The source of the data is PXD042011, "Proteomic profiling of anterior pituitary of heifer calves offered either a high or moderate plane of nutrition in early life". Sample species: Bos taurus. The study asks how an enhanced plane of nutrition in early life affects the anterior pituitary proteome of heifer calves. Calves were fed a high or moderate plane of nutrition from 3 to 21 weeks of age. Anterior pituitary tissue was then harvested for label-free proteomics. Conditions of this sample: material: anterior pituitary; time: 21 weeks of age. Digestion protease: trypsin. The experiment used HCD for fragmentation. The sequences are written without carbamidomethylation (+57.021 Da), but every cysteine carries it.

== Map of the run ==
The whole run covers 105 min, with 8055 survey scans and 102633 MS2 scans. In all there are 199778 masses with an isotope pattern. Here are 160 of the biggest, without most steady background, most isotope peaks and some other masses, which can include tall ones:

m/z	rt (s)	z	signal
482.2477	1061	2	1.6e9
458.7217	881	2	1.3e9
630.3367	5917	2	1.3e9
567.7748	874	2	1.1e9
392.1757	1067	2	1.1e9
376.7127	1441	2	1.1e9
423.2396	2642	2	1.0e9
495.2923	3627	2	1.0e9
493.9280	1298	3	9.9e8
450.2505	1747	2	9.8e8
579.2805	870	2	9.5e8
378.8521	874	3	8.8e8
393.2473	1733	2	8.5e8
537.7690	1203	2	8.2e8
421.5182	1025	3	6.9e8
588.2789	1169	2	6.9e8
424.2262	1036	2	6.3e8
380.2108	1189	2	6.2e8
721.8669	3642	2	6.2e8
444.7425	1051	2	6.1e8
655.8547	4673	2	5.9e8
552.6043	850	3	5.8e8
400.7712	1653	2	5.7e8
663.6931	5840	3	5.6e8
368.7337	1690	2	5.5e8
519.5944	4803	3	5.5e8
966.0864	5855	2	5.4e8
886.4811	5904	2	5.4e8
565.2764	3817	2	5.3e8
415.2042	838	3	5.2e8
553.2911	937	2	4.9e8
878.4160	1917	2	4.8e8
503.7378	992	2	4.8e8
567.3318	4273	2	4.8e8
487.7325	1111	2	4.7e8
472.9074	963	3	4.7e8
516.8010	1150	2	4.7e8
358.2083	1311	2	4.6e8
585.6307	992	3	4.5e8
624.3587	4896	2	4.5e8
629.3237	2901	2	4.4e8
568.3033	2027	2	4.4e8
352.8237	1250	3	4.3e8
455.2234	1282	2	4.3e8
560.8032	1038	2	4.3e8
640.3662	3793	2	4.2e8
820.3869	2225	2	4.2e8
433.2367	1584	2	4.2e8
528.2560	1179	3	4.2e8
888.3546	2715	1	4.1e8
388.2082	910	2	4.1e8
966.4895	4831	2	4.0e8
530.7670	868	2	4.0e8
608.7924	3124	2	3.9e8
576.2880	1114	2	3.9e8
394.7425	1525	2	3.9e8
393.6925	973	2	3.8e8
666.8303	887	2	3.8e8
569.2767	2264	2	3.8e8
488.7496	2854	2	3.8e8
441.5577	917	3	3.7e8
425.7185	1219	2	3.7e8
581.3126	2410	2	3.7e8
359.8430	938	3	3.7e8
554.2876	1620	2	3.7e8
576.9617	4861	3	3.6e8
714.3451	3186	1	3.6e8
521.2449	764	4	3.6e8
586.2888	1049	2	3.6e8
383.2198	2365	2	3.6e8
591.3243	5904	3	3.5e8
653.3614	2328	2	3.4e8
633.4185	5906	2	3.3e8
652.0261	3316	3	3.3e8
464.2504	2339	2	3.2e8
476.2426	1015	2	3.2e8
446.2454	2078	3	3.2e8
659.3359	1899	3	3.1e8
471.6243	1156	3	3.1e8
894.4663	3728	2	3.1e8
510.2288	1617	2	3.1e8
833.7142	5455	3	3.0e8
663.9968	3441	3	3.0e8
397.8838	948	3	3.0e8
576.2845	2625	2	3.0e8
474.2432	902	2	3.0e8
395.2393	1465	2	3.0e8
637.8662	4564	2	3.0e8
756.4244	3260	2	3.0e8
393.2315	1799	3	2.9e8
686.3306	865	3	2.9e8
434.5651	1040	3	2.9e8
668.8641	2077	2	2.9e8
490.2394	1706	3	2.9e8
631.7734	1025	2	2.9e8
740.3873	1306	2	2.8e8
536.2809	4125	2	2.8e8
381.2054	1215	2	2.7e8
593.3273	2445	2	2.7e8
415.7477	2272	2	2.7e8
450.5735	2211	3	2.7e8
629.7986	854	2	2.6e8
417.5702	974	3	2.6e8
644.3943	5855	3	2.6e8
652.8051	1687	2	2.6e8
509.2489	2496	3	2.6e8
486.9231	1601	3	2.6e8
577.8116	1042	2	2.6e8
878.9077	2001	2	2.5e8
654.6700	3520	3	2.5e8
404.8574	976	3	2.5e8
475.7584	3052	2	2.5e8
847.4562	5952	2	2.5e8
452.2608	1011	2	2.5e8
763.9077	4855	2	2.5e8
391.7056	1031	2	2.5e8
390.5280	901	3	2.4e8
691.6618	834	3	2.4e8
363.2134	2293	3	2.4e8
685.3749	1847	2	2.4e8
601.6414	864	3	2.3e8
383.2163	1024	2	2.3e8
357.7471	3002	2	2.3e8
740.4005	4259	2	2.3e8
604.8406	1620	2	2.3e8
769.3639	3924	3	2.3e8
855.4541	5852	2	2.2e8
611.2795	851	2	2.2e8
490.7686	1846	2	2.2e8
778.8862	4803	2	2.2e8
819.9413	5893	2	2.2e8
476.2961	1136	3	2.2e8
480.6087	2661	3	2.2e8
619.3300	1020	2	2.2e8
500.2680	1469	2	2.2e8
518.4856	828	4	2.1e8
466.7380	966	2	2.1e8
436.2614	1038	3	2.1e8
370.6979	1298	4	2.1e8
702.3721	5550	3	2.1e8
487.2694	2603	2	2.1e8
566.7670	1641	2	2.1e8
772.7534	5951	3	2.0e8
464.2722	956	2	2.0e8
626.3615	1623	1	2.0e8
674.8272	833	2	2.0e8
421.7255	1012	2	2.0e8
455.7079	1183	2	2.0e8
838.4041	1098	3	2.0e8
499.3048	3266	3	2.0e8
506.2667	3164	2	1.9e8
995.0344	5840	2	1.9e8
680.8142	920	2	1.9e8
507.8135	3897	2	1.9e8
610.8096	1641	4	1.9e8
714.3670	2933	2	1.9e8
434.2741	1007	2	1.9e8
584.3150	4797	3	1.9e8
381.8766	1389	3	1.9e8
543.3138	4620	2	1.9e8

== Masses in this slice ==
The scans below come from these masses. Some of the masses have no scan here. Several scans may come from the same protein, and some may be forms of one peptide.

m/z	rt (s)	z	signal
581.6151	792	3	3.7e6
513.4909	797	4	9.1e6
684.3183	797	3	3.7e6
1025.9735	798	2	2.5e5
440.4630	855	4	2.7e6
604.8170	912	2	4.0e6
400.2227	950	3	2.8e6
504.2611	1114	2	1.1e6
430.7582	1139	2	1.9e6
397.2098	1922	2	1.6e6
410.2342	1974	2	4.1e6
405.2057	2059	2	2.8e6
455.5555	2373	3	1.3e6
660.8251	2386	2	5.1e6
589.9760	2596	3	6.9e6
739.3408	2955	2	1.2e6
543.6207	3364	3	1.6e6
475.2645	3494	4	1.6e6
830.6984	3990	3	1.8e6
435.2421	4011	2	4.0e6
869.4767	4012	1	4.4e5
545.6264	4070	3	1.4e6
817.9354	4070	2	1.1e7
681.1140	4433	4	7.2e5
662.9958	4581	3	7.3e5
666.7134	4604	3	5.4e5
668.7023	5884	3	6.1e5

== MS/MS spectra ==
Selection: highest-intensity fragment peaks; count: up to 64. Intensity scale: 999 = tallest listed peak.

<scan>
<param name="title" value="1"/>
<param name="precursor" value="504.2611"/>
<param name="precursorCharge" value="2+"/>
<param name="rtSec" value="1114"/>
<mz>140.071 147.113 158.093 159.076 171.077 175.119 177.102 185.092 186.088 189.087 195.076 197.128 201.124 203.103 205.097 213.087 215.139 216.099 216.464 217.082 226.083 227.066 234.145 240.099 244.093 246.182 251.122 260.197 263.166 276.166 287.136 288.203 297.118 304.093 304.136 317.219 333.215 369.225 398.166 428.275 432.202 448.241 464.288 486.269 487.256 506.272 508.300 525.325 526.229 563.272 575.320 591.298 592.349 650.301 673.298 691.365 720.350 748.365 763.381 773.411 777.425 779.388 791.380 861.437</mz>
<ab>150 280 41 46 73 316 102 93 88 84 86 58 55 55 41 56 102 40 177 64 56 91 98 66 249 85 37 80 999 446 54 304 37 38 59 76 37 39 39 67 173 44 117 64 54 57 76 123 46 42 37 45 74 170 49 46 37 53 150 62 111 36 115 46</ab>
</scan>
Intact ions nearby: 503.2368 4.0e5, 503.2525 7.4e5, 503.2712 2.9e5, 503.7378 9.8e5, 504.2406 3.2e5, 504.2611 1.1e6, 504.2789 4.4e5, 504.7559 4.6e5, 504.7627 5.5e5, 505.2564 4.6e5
What each peak is: 147.113 -> y1 +K; 246.182 -> y2 +V; 317.219 -> y3 +A; 464.288 -> y4 +F; 592.349 -> y5 +Q; 777.425 -> y7 +GQ; 575.320 -> y5-17; 213.087 -> b2-18; 398.166 -> b4-18; 526.229 -> b5-18; 673.298 -> b6-18; 203.103 -> a2
Suggested sequence: ETGQQFAVK
Conf.: 95%
Source protein: Peripheral plasma membrane protein CASK (CASK, A0A3Q1LPV4)
Likely also present: DQLSDDVSK (2+), giving 234.145 -> y2; 244.093 -> b2; 333.215 -> y3; 448.241 -> y4; 563.272 -> y5; 650.301 -> y6; 763.381 -> y7

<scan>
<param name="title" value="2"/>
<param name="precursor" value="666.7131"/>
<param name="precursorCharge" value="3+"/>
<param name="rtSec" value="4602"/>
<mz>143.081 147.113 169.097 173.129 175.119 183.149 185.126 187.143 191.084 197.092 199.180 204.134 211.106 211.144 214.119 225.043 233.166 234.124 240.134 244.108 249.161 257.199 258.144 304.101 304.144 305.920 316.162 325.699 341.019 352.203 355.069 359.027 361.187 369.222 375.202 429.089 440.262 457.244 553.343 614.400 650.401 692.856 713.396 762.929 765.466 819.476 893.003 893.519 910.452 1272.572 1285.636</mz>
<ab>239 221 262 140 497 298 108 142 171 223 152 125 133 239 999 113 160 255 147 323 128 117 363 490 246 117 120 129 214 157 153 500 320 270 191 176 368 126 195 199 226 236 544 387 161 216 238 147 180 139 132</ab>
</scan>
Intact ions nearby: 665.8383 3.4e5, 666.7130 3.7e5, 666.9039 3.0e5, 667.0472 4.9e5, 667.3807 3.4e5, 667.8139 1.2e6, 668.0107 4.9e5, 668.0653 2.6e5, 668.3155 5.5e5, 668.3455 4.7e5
What each peak is: 175.119 -> y1 +R; 614.400 -> y5; 713.396 -> y13(2+); 762.929 -> y14(2+) +V; 819.476 -> y15(2+) +L; 893.003 -> y16(2+) +F; 214.119 -> b2 +VN; 361.187 -> b3 +F; 692.856 -> b13(2+); 197.092 -> b2-17; 457.244 -> b4-17; 375.202 -> int NFL
Suggested sequence: VNFLVNAAGINRDNLLVR
Conf.: 90%
Source protein: 3-oxoacyl-[acyl-carrier-protein] reductase (CBR4, A4IFA7)

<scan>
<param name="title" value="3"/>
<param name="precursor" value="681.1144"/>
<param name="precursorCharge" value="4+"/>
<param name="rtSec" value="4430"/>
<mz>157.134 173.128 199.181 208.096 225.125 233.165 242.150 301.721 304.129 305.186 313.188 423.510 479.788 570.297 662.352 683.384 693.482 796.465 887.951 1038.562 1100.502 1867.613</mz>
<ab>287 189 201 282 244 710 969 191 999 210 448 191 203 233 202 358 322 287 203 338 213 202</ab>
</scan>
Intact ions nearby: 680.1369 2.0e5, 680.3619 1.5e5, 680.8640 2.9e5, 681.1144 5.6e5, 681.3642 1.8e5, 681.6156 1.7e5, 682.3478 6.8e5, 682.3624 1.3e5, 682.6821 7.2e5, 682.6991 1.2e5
What each peak is: 570.297 -> y5; 683.384 -> y6 +L; 796.465 -> y7 +L; 1038.562 -> y9 +NQ; 242.150 -> b2 +LQ; 313.188 -> b3 +A; 225.125 -> b2-17
Suggested sequence: LQALTGDEGRVSVENINQLLQSAHK via the M+1 peak
Conf.: 90%
Source protein: Anamorsin (CIAPIN1, Q5EAC7)

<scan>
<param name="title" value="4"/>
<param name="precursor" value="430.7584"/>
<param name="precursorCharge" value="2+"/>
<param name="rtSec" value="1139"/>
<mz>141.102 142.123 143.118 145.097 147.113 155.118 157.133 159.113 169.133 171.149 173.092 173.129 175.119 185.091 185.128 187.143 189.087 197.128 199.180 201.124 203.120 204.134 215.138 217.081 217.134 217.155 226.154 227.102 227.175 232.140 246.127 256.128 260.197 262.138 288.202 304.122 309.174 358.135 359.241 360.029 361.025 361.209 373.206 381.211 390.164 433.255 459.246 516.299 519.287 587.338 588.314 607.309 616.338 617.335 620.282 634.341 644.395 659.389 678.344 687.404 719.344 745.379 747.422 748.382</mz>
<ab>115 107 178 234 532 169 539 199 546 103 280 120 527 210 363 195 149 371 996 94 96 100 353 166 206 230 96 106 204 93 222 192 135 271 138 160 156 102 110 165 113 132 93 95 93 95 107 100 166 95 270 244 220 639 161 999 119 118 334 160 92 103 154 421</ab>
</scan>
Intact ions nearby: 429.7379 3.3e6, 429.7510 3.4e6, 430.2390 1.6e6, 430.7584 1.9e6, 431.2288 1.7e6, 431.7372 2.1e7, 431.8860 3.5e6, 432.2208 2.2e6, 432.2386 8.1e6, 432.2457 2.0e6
What each peak is: 147.113 -> y1 +K; 262.138 -> y2 +D; 361.209 -> y3 +V; 634.341 -> y6 +TTA; 747.422 -> y7 +I; 227.175 -> b2 +II; 199.180 -> a2; 373.206 -> int TTAV
Suggested sequence: IITTAVDK
Conf.: 95%
Source protein: Uridine-cytidine kinase (UCKL1, A0AAA9RXF8)

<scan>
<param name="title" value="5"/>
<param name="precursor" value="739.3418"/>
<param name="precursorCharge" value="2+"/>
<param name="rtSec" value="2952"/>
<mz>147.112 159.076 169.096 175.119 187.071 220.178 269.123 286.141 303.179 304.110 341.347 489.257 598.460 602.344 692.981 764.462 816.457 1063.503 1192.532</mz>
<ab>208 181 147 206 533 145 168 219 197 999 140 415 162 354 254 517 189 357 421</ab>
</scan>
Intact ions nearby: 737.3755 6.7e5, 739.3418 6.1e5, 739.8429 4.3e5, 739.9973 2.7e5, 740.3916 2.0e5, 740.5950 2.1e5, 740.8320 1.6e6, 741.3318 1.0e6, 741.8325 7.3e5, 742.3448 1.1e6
What each peak is: 175.119 -> y1 +R; 303.179 -> y2 +Q; 489.257 -> y3 +W; 602.344 -> y4 +I; 1063.503 -> y8; 1192.532 -> y9 +E; 187.071 -> b2 +DA; 286.141 -> b3 +V; 159.076 -> a2
Suggested sequence: DAVECSDVIWQR
Conf.: 99%
Source protein: LanC-like protein 2 (LANCL2, A0AAF6DMH4)

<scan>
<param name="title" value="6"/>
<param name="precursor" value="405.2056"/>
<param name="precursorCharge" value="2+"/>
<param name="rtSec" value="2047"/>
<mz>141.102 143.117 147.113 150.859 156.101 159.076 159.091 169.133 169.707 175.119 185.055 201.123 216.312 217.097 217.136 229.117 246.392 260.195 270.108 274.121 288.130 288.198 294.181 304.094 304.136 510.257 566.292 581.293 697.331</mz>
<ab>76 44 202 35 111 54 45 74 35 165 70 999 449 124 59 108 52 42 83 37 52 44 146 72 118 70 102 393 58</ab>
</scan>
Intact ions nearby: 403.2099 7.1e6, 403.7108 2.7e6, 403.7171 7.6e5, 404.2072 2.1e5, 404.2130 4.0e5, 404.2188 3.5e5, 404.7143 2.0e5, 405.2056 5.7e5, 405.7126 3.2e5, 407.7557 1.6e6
What each peak is: 147.113 -> y1 +K; 294.181 -> y2 +F; 510.257 -> y4 +SE; 581.293 -> y5 +A; 229.117 -> b2 +DI; 201.123 -> a2; 159.076 -> int AS
Suggested sequence: DIASEFK
Conf.: 60%
Source protein: ATL3 protein (ATL3, A5PJD6), if the peptide is right

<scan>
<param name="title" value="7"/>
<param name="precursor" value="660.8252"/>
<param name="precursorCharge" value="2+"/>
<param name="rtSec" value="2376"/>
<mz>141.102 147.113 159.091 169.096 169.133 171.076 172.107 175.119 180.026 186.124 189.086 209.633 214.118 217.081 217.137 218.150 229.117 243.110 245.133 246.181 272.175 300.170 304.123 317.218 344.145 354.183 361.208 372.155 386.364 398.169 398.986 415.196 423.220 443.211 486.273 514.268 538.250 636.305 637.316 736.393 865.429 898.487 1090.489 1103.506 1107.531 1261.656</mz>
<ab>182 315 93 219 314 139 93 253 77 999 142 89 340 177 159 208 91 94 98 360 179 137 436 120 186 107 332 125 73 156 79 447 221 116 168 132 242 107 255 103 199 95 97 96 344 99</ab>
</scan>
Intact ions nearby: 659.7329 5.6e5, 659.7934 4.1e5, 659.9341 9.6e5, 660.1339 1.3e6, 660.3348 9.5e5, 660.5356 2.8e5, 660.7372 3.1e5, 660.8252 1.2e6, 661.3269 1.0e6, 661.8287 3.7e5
What each peak is: 147.113 -> y1 +K; 423.220 -> y3 +FE; 538.250 -> y4 +D; 637.316 -> y5 +V; 736.393 -> y6 +V; 865.429 -> y7 +E; 1107.531 -> y9 +NQ; 214.118 -> b2 +NV; 186.124 -> a2; 443.211 -> int EVVD
Suggested sequence: NVNQEVVDFEK
Conf.: 99%
Source protein: Protein HTATIP2 (HTATIP2, A0AAA9SZM8)

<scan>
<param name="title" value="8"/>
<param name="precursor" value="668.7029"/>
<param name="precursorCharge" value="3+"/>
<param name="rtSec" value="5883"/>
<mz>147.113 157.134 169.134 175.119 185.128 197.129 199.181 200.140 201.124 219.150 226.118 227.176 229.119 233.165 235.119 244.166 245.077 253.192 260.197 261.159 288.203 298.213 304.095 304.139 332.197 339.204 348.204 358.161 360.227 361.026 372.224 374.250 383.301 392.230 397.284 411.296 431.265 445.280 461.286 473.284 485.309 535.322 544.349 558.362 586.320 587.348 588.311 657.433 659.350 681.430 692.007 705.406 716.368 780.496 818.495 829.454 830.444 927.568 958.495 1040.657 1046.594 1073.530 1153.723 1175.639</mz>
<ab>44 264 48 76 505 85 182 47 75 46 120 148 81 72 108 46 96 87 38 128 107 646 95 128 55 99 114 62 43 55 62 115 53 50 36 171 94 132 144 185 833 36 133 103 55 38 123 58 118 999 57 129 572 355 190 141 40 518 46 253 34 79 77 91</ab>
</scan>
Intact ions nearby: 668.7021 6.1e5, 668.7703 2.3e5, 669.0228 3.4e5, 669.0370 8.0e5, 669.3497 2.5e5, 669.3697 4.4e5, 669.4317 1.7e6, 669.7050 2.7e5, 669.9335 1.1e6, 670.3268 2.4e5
What each peak is: 175.119 -> y1 +R; 473.284 -> y4 +VQA; 588.311 -> y5 +D; 659.350 -> y6 +A; 716.368 -> y7 +G; 829.454 -> y8 +I; 958.495 -> y9 +E; 1073.530 -> y10 +D; 235.119 -> b2 +PH; 348.204 -> b3 +I; 461.286 -> b4 +I; 705.406 -> b6 +PF; 818.495 -> b7 +I; 1046.594 -> b9 +LD; 1175.639 -> b10 +E; 358.161 -> int LDE; 586.320 -> int PFILD
Suggested sequence: PHIIPFILDEIGADVQAR
Conf.: 99%
Source protein: Pyrroline-5-carboxylate reductase 2 (PYCR2, Q17QJ7)

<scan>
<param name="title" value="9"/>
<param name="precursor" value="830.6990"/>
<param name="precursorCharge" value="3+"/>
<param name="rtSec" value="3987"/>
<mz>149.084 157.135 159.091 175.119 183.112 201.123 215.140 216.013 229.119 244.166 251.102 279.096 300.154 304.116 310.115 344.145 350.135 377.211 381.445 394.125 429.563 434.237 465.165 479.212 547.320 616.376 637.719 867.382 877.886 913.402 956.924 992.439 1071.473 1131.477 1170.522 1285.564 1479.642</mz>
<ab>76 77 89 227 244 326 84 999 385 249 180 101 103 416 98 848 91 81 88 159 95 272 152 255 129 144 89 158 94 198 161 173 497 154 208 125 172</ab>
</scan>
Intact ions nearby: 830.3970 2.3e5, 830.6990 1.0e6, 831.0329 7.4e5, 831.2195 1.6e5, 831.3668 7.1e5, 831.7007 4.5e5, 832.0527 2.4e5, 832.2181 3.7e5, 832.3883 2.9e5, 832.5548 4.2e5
What each peak is: 175.119 -> y1 +R; 377.211 -> y3 +TT; 434.237 -> y4 +G; 547.320 -> y5 +L; 867.382 -> y7 +CC; 1071.473 -> y9 +GF; 1170.522 -> y10 +V; 1285.564 -> y11 +D; 1479.642 -> y13 +GH; 877.886 -> y15(2+) +FQ; 913.402 -> y16(2+) +A; 956.924 -> y17(2+) +S; 992.439 -> y18(2+) +A; 1131.477 -> y20(2+) +DY; 229.119 -> b2 +LD; 344.145 -> b3 +D; 201.123 -> a2; 251.102 -> int DY-28; 279.096 -> int DY; 310.115 -> int GHD; 350.135 -> int DYA; 394.125 -> int DDY
Suggested sequence: LDDYASAFQGHDVGFCCLGTTR
Conf.: 99%
Source protein: Protein HTATIP2 (HTATIP2, A0AAA9SZM8)

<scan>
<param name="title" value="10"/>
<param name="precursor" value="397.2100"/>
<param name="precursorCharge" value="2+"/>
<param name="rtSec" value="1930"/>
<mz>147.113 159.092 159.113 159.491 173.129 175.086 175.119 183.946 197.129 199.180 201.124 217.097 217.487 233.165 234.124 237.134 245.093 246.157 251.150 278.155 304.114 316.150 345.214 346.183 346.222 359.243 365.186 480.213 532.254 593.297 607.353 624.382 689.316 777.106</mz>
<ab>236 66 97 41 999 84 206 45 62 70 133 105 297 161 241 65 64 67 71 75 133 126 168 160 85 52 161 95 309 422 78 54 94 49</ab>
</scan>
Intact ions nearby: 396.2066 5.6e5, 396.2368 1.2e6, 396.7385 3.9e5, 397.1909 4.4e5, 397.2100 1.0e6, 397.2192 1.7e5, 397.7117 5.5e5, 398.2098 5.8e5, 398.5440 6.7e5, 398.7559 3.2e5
What each peak is: 147.113 -> y1 +K; 278.155 -> y2 +M; 365.186 -> y3 +S; 480.213 -> y4 +D; 593.297 -> y5 +I; 201.124 -> b2 +SI; 173.129 -> a2; 316.150 -> int IDS
Suggested sequence: SIIDSMK
Conf.: 85%

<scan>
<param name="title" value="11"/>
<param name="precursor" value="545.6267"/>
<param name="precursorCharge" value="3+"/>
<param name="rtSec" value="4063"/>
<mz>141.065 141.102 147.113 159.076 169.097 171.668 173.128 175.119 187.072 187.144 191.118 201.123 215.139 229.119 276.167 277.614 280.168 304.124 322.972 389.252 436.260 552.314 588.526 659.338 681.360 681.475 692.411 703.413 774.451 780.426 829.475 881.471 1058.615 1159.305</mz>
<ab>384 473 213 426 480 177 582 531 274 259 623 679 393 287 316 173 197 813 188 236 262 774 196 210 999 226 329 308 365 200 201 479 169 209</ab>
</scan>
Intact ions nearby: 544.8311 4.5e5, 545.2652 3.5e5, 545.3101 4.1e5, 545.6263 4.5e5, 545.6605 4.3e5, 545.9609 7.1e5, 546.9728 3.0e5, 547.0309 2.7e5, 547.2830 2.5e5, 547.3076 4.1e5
What each peak is: 175.119 -> y1 +R; 276.167 -> y2 +T; 389.252 -> y3 +I; 552.314 -> y4 +Y; 681.360 -> y5 +E; 780.426 -> y6 +V; 881.471 -> y7 +T; 215.139 -> b2 +LT; 187.144 -> a2
Suggested sequence: LTVEDPVTVEYITR
Conf.: 99%
Source protein: Proteasome subunit alpha type-7 (PSMA7, Q3ZBG0)

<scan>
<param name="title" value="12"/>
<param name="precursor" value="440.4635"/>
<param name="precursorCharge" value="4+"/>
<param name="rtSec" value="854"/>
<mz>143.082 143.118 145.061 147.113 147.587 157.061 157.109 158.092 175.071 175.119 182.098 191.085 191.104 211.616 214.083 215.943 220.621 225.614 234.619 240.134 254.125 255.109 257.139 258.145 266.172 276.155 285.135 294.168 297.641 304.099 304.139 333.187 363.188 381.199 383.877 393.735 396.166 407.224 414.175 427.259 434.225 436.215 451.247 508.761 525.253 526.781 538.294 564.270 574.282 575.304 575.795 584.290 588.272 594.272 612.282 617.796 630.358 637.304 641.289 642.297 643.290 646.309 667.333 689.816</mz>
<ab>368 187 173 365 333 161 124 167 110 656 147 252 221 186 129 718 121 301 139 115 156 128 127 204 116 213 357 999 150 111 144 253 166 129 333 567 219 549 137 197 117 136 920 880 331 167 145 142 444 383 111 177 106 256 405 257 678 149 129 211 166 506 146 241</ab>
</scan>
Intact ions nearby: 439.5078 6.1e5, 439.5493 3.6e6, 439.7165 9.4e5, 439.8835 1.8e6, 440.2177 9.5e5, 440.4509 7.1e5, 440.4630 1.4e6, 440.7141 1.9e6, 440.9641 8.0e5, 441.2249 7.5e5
What each peak is: 175.119 -> y1 +R; 333.187 -> y3 +SA; 630.358 -> y6 +PSL; 393.735 -> y7(2+) +R; 451.247 -> y8(2+) +D; 508.761 -> y9(2+) +D; 574.282 -> y10(2+) +M; 617.796 -> y11(2+) +S; 646.309 -> y12(2+) +G; 689.816 -> y13(2+) +S; 294.168 -> b2 +RH; 147.587 -> b2(2+); 381.199 -> b3 +S; 191.104 -> b3(2+); 234.619 -> b4(2+) +S; 525.253 -> b5 +G; 612.282 -> b6 +S; 157.109 -> y1-18; 158.092 -> y1-17; 637.304 -> y12-18(2+); 276.155 -> b2-18; 363.188 -> b3-18; 182.098 -> b3-18(2+); 225.614 -> b4-18(2+); 254.125 -> b5-18(2+); 594.272 -> b6-18; 297.641 -> b6-18(2+); 266.172 -> a2; 584.290 -> a6; 145.061 -> int SG; 157.061 -> int SS-18; 175.071 -> int SS
Suggested sequence: RHSSGSMDDRPSLSAR
Conf.: 99%
Source protein: Small G protein signaling modulator 1 (SGSM1, A0A3Q1MVQ9)

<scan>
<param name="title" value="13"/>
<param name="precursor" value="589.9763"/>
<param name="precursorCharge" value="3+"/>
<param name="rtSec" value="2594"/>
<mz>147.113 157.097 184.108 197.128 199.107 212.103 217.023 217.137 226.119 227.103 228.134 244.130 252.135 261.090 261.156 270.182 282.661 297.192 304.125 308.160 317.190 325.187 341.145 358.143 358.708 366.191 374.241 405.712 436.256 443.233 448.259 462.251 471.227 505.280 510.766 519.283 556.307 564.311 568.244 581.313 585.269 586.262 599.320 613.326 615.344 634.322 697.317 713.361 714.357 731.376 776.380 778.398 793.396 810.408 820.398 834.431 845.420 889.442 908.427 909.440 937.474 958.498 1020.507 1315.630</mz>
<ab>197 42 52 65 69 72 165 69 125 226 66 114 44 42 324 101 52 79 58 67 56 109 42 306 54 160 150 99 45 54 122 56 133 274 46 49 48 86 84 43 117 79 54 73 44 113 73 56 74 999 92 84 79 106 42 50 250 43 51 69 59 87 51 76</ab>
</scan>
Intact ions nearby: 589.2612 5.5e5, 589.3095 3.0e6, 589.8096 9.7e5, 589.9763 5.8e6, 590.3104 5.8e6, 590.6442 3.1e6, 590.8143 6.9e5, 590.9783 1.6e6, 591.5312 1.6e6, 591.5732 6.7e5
What each peak is: 147.113 -> y1 +K; 261.156 -> y2 +N; 374.241 -> y3 +I; 505.280 -> b4; 778.398 -> b6 +IC; 244.130 -> y2-17; 325.187 -> b3-17
Suggested sequence: VNKYICEKIMDINK
Conf.: 90%
Source protein: BEN domain-containing protein 5 (BEND5, F1MFD0)

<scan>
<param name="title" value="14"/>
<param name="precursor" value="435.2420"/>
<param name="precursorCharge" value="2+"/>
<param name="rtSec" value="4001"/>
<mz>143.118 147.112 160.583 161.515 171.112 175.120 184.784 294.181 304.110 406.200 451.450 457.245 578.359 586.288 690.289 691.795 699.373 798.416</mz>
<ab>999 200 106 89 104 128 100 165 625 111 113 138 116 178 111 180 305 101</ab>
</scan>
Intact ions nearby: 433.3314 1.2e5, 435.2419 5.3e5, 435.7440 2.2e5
What each peak is: 147.112 -> y1 +K; 294.181 -> y2 +F; 457.245 -> y3 +Y; 586.288 -> y4 +E; 699.373 -> y5 +L; 171.112 -> b2 +GL; 143.118 -> a2; 406.200 -> int LEY
Suggested sequence: GLLEYFK
Conf.: 99%
Source protein: ATL3 protein (ATL3, A5PJD6)

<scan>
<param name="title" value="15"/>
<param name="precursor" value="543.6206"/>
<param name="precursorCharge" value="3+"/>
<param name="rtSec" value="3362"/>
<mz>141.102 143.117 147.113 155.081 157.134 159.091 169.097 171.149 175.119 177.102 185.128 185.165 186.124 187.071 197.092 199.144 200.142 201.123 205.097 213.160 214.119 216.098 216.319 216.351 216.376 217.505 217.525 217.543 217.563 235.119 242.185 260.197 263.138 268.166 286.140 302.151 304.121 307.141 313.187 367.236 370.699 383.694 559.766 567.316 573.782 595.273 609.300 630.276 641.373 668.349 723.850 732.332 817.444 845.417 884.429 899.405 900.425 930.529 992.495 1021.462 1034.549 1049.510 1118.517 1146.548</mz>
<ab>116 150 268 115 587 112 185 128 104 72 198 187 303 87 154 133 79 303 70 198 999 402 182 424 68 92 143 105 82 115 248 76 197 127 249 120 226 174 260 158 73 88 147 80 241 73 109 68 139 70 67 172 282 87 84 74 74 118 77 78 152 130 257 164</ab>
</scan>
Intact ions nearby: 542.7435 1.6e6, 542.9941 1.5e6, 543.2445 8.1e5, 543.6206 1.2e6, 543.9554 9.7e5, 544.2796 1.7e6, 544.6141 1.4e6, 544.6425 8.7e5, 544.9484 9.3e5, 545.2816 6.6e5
What each peak is: 147.113 -> y1 +K; 595.273 -> y5; 732.332 -> y6 +H; 845.417 -> y7 +I; 992.495 -> y8 +F; 1049.510 -> y9 +G; 1146.548 -> y10 +P; 573.782 -> y10(2+); 609.300 -> y11(2+) +A; 214.119 -> b2 +VN; 313.187 -> b3 +V; 197.092 -> b2-17; 186.124 -> a2; 268.166 -> int VAP; 302.151 -> int PGF; 367.236 -> int VVAP
Suggested sequence: VNVVAPGFIHTDMTK
Conf.: 99%
Source protein: 3-oxoacyl-[acyl-carrier-protein] reductase (CBR4, A4IFA7)

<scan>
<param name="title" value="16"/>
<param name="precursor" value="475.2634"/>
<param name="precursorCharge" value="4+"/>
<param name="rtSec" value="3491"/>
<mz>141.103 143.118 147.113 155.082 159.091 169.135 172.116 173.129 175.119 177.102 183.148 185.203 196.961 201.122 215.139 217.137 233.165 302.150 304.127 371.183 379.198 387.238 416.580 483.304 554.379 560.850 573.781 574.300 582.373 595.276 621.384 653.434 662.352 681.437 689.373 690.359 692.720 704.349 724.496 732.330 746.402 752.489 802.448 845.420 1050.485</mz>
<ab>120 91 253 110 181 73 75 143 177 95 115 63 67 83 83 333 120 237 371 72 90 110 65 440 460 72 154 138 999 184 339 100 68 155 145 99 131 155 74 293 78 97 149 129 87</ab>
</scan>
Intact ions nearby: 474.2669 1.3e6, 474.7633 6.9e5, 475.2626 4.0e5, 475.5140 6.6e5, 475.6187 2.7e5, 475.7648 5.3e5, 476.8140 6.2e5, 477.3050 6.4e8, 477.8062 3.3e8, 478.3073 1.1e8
Relative to scan 15, this peptide measures about 269.18 Da heavier. The peaks in common include scan 15's y1, y5, y6, y7 and y10(2+). Shifted by that mass: that scan's b2 to 483.304 (b4 here), b3 to 582.373 (b5 here).
What each peak is: 147.113 -> y1 +K; 379.198 -> y3 +MT; 595.276 -> y5 +TD; 732.330 -> y6 +H; 845.420 -> y7 +I; 573.781 -> y10(2+) +PGF; 483.304 -> b4; 582.373 -> b5 +V; 681.437 -> b6 +V; 752.489 -> b7 +A; 554.379 -> a5; 302.150 -> int PGF
Suggested sequence: IRVNVVAPGFIHTDMTK
Conf.: 99%
Source protein: 3-oxoacyl-[acyl-carrier-protein] reductase (CBR4, A4IFA7)

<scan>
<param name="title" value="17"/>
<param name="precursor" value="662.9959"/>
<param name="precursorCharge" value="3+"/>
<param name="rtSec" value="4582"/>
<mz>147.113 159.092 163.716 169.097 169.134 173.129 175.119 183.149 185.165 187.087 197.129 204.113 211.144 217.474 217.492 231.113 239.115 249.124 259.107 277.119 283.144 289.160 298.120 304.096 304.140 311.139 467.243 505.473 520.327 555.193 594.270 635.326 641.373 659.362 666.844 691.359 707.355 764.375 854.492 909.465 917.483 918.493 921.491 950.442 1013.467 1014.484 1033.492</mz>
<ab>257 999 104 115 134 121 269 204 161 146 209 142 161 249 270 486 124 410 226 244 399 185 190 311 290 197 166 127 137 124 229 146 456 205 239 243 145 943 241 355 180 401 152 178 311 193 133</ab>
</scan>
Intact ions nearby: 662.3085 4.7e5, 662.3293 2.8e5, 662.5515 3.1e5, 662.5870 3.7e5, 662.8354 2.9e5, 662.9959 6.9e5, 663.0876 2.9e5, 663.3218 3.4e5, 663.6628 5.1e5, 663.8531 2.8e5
What each peak is: 147.113 -> y1 +K; 691.359 -> y6; 909.465 -> y8 +AF; 467.243 -> b3 +RFY; 635.326 -> b5 +PA; 764.375 -> b6 +E; 950.442 -> b7 +W; 159.092 -> W immonium
Suggested sequence: RFYPAEWQAFTDSLQK
Conf.: 90%
Source protein: Nucleolar protein 16 (NOP16, Q5E996)

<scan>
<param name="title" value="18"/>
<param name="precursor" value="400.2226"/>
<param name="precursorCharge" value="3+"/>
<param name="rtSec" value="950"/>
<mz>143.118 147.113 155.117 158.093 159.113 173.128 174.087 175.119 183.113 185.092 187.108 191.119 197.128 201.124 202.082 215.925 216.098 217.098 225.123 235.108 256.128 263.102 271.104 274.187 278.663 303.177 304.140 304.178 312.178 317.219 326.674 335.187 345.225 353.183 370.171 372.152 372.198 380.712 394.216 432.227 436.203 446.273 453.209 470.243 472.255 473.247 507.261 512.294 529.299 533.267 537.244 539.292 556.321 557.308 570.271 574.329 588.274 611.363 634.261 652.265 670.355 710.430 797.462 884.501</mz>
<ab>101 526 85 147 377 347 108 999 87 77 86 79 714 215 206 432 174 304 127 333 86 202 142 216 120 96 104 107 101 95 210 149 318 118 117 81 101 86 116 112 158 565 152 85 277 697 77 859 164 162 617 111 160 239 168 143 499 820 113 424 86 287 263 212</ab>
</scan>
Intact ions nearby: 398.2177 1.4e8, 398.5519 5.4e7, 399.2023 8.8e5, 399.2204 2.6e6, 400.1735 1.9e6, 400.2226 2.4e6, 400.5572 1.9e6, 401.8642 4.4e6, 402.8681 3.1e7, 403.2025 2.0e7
What each peak is: 175.119 -> y1 +R; 312.178 -> y2 +H; 512.294 -> y4 +IS; 611.363 -> y5 +V; 710.430 -> y6 +V; 797.462 -> y7 +S; 884.501 -> y8 +S; 201.124 -> b2 +VT; 158.093 -> y1-17; 183.113 -> b2-18; 173.128 -> a2; 394.216 -> precursor-18(3+)
Suggested sequence: VTNSSVVISHR
Conf.: 99%
Source protein: F-box only protein 6 (FBXO6, Q3SX24)

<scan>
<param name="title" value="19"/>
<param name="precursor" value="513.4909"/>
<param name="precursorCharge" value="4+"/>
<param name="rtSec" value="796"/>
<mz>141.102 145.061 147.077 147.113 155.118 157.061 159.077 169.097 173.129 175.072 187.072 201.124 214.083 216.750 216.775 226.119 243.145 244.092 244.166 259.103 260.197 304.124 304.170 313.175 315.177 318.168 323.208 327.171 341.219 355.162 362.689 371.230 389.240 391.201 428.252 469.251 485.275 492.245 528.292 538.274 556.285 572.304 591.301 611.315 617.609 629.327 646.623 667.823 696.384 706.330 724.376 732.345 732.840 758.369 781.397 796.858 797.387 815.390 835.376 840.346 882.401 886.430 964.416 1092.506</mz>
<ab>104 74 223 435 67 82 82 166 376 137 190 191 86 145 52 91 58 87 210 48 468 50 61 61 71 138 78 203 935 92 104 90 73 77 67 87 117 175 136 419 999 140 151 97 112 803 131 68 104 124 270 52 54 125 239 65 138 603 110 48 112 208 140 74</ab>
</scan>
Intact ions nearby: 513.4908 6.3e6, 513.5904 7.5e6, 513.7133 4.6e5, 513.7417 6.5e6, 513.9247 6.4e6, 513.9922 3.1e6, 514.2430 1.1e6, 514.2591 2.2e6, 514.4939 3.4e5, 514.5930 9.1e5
What each peak is: 147.113 -> y1 +K; 260.197 -> y2 +I; 389.240 -> y3 +E; 591.301 -> y5 +SD; 706.330 -> y6 +D; 835.376 -> y7 +E; 964.416 -> y8 +E; 1092.506 -> y9 +K; 667.823 -> y11(2+) +NK; 732.345 -> y12(2+) +E; 796.858 -> y13(2+) +E; 882.401 -> y15(2+) +GN; 617.609 -> y16(3+) +S; 646.623 -> y17(3+) +S; 201.124 -> b2 +LS; 371.230 -> y3-18; 327.171 -> b4-18; 173.129 -> a2; 259.103 -> int SGN; 732.840 -> y12(2+)+i
Suggested sequence: LSSGNEENKKEEDSDEIK
Conf.: 99%
Source protein: Cysteine and histidine-rich domain-containing protein 1 (CHORDC1, Q29RL2)

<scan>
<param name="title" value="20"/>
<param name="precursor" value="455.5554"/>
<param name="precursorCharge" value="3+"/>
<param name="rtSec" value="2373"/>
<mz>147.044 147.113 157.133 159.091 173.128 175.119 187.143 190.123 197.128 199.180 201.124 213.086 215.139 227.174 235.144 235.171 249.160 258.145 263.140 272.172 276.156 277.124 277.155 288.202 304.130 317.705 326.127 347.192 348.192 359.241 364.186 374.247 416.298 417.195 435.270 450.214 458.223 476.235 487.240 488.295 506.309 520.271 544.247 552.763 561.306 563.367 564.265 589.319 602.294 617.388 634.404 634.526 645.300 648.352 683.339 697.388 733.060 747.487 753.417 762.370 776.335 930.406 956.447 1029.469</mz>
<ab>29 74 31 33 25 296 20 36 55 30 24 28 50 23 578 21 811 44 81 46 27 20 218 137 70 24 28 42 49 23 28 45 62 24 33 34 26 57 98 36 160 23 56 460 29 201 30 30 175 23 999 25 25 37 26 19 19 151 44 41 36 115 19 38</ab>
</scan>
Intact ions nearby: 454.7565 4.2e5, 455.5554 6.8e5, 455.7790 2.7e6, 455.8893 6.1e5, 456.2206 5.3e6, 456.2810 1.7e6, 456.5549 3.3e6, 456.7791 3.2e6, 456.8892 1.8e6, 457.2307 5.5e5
What each peak is: 147.113 -> y1 +K; 276.156 -> y2 +E; 347.192 -> y3 +A; 476.235 -> y4 +E; 589.319 -> y5 +L; 417.195 -> b3 +MER; 564.265 -> b4 +F; 776.335 -> b6 +PD; 258.145 -> y2-18; 458.223 -> y4-18
Suggested sequence: MERFPDLEAEK
Conf.: 90%
Source protein: Coiled-coil domain-containing protein 25 (CCDC25, Q3SZX8)

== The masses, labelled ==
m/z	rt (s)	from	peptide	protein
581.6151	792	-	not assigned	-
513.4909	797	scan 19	LSSGNEENKKEEDSDEIK	CHORDC1
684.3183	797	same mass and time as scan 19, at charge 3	LSSGNEENKKEEDSDEIK	CHORDC1
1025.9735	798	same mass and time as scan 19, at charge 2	LSSGNEENKKEEDSDEIK	CHORDC1
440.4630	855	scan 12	RHSSGSMDDRPSLSAR	SGSM1
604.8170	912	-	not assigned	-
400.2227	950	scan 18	VTNSSVVISHR	FBXO6
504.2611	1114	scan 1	ETGQQFAVK	CASK
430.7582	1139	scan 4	IITTAVDK	UCKL1
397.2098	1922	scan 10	SIIDSMK	-
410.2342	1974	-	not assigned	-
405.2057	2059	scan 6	DIASEFK (uncertain)	ATL3, if the peptide is right
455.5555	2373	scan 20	MERFPDLEAEK	CCDC25
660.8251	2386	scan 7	NVNQEVVDFEK	HTATIP2
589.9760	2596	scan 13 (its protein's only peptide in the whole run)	VNKYICEKIMDINK	BEND5 (rests on one peptide)
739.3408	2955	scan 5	DAVECSDVIWQR	LANCL2
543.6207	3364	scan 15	VNVVAPGFIHTDMTK	CBR4
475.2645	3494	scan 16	IRVNVVAPGFIHTDMTK	CBR4
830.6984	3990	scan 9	LDDYASAFQGHDVGFCCLGTTR	HTATIP2
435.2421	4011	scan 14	GLLEYFK	ATL3
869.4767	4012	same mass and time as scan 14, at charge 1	GLLEYFK	ATL3
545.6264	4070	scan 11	LTVEDPVTVEYITR	PSMA7
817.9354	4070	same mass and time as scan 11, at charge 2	LTVEDPVTVEYITR	PSMA7
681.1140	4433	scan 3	LQALTGDEGRVSVENINQLLQSAHK via the M+1 peak	CIAPIN1
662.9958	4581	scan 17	RFYPAEWQAFTDSLQK	NOP16
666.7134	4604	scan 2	VNFLVNAAGINRDNLLVR	CBR4
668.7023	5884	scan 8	PHIIPFILDEIGADVQAR	PYCR2

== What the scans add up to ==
- Scans 2, 15 and 16: 3 peptides of 3-oxoacyl-[acyl-carrier-protein] reductase (CBR4, A4IFA7). These scans cover residues 77-94 and 171-187 of its 237 residues.
- Scans 7 and 9: 2 peptides of Protein HTATIP2 (HTATIP2, A0AAA9SZM8). These scans cover residues 137-169 of its 315 residues.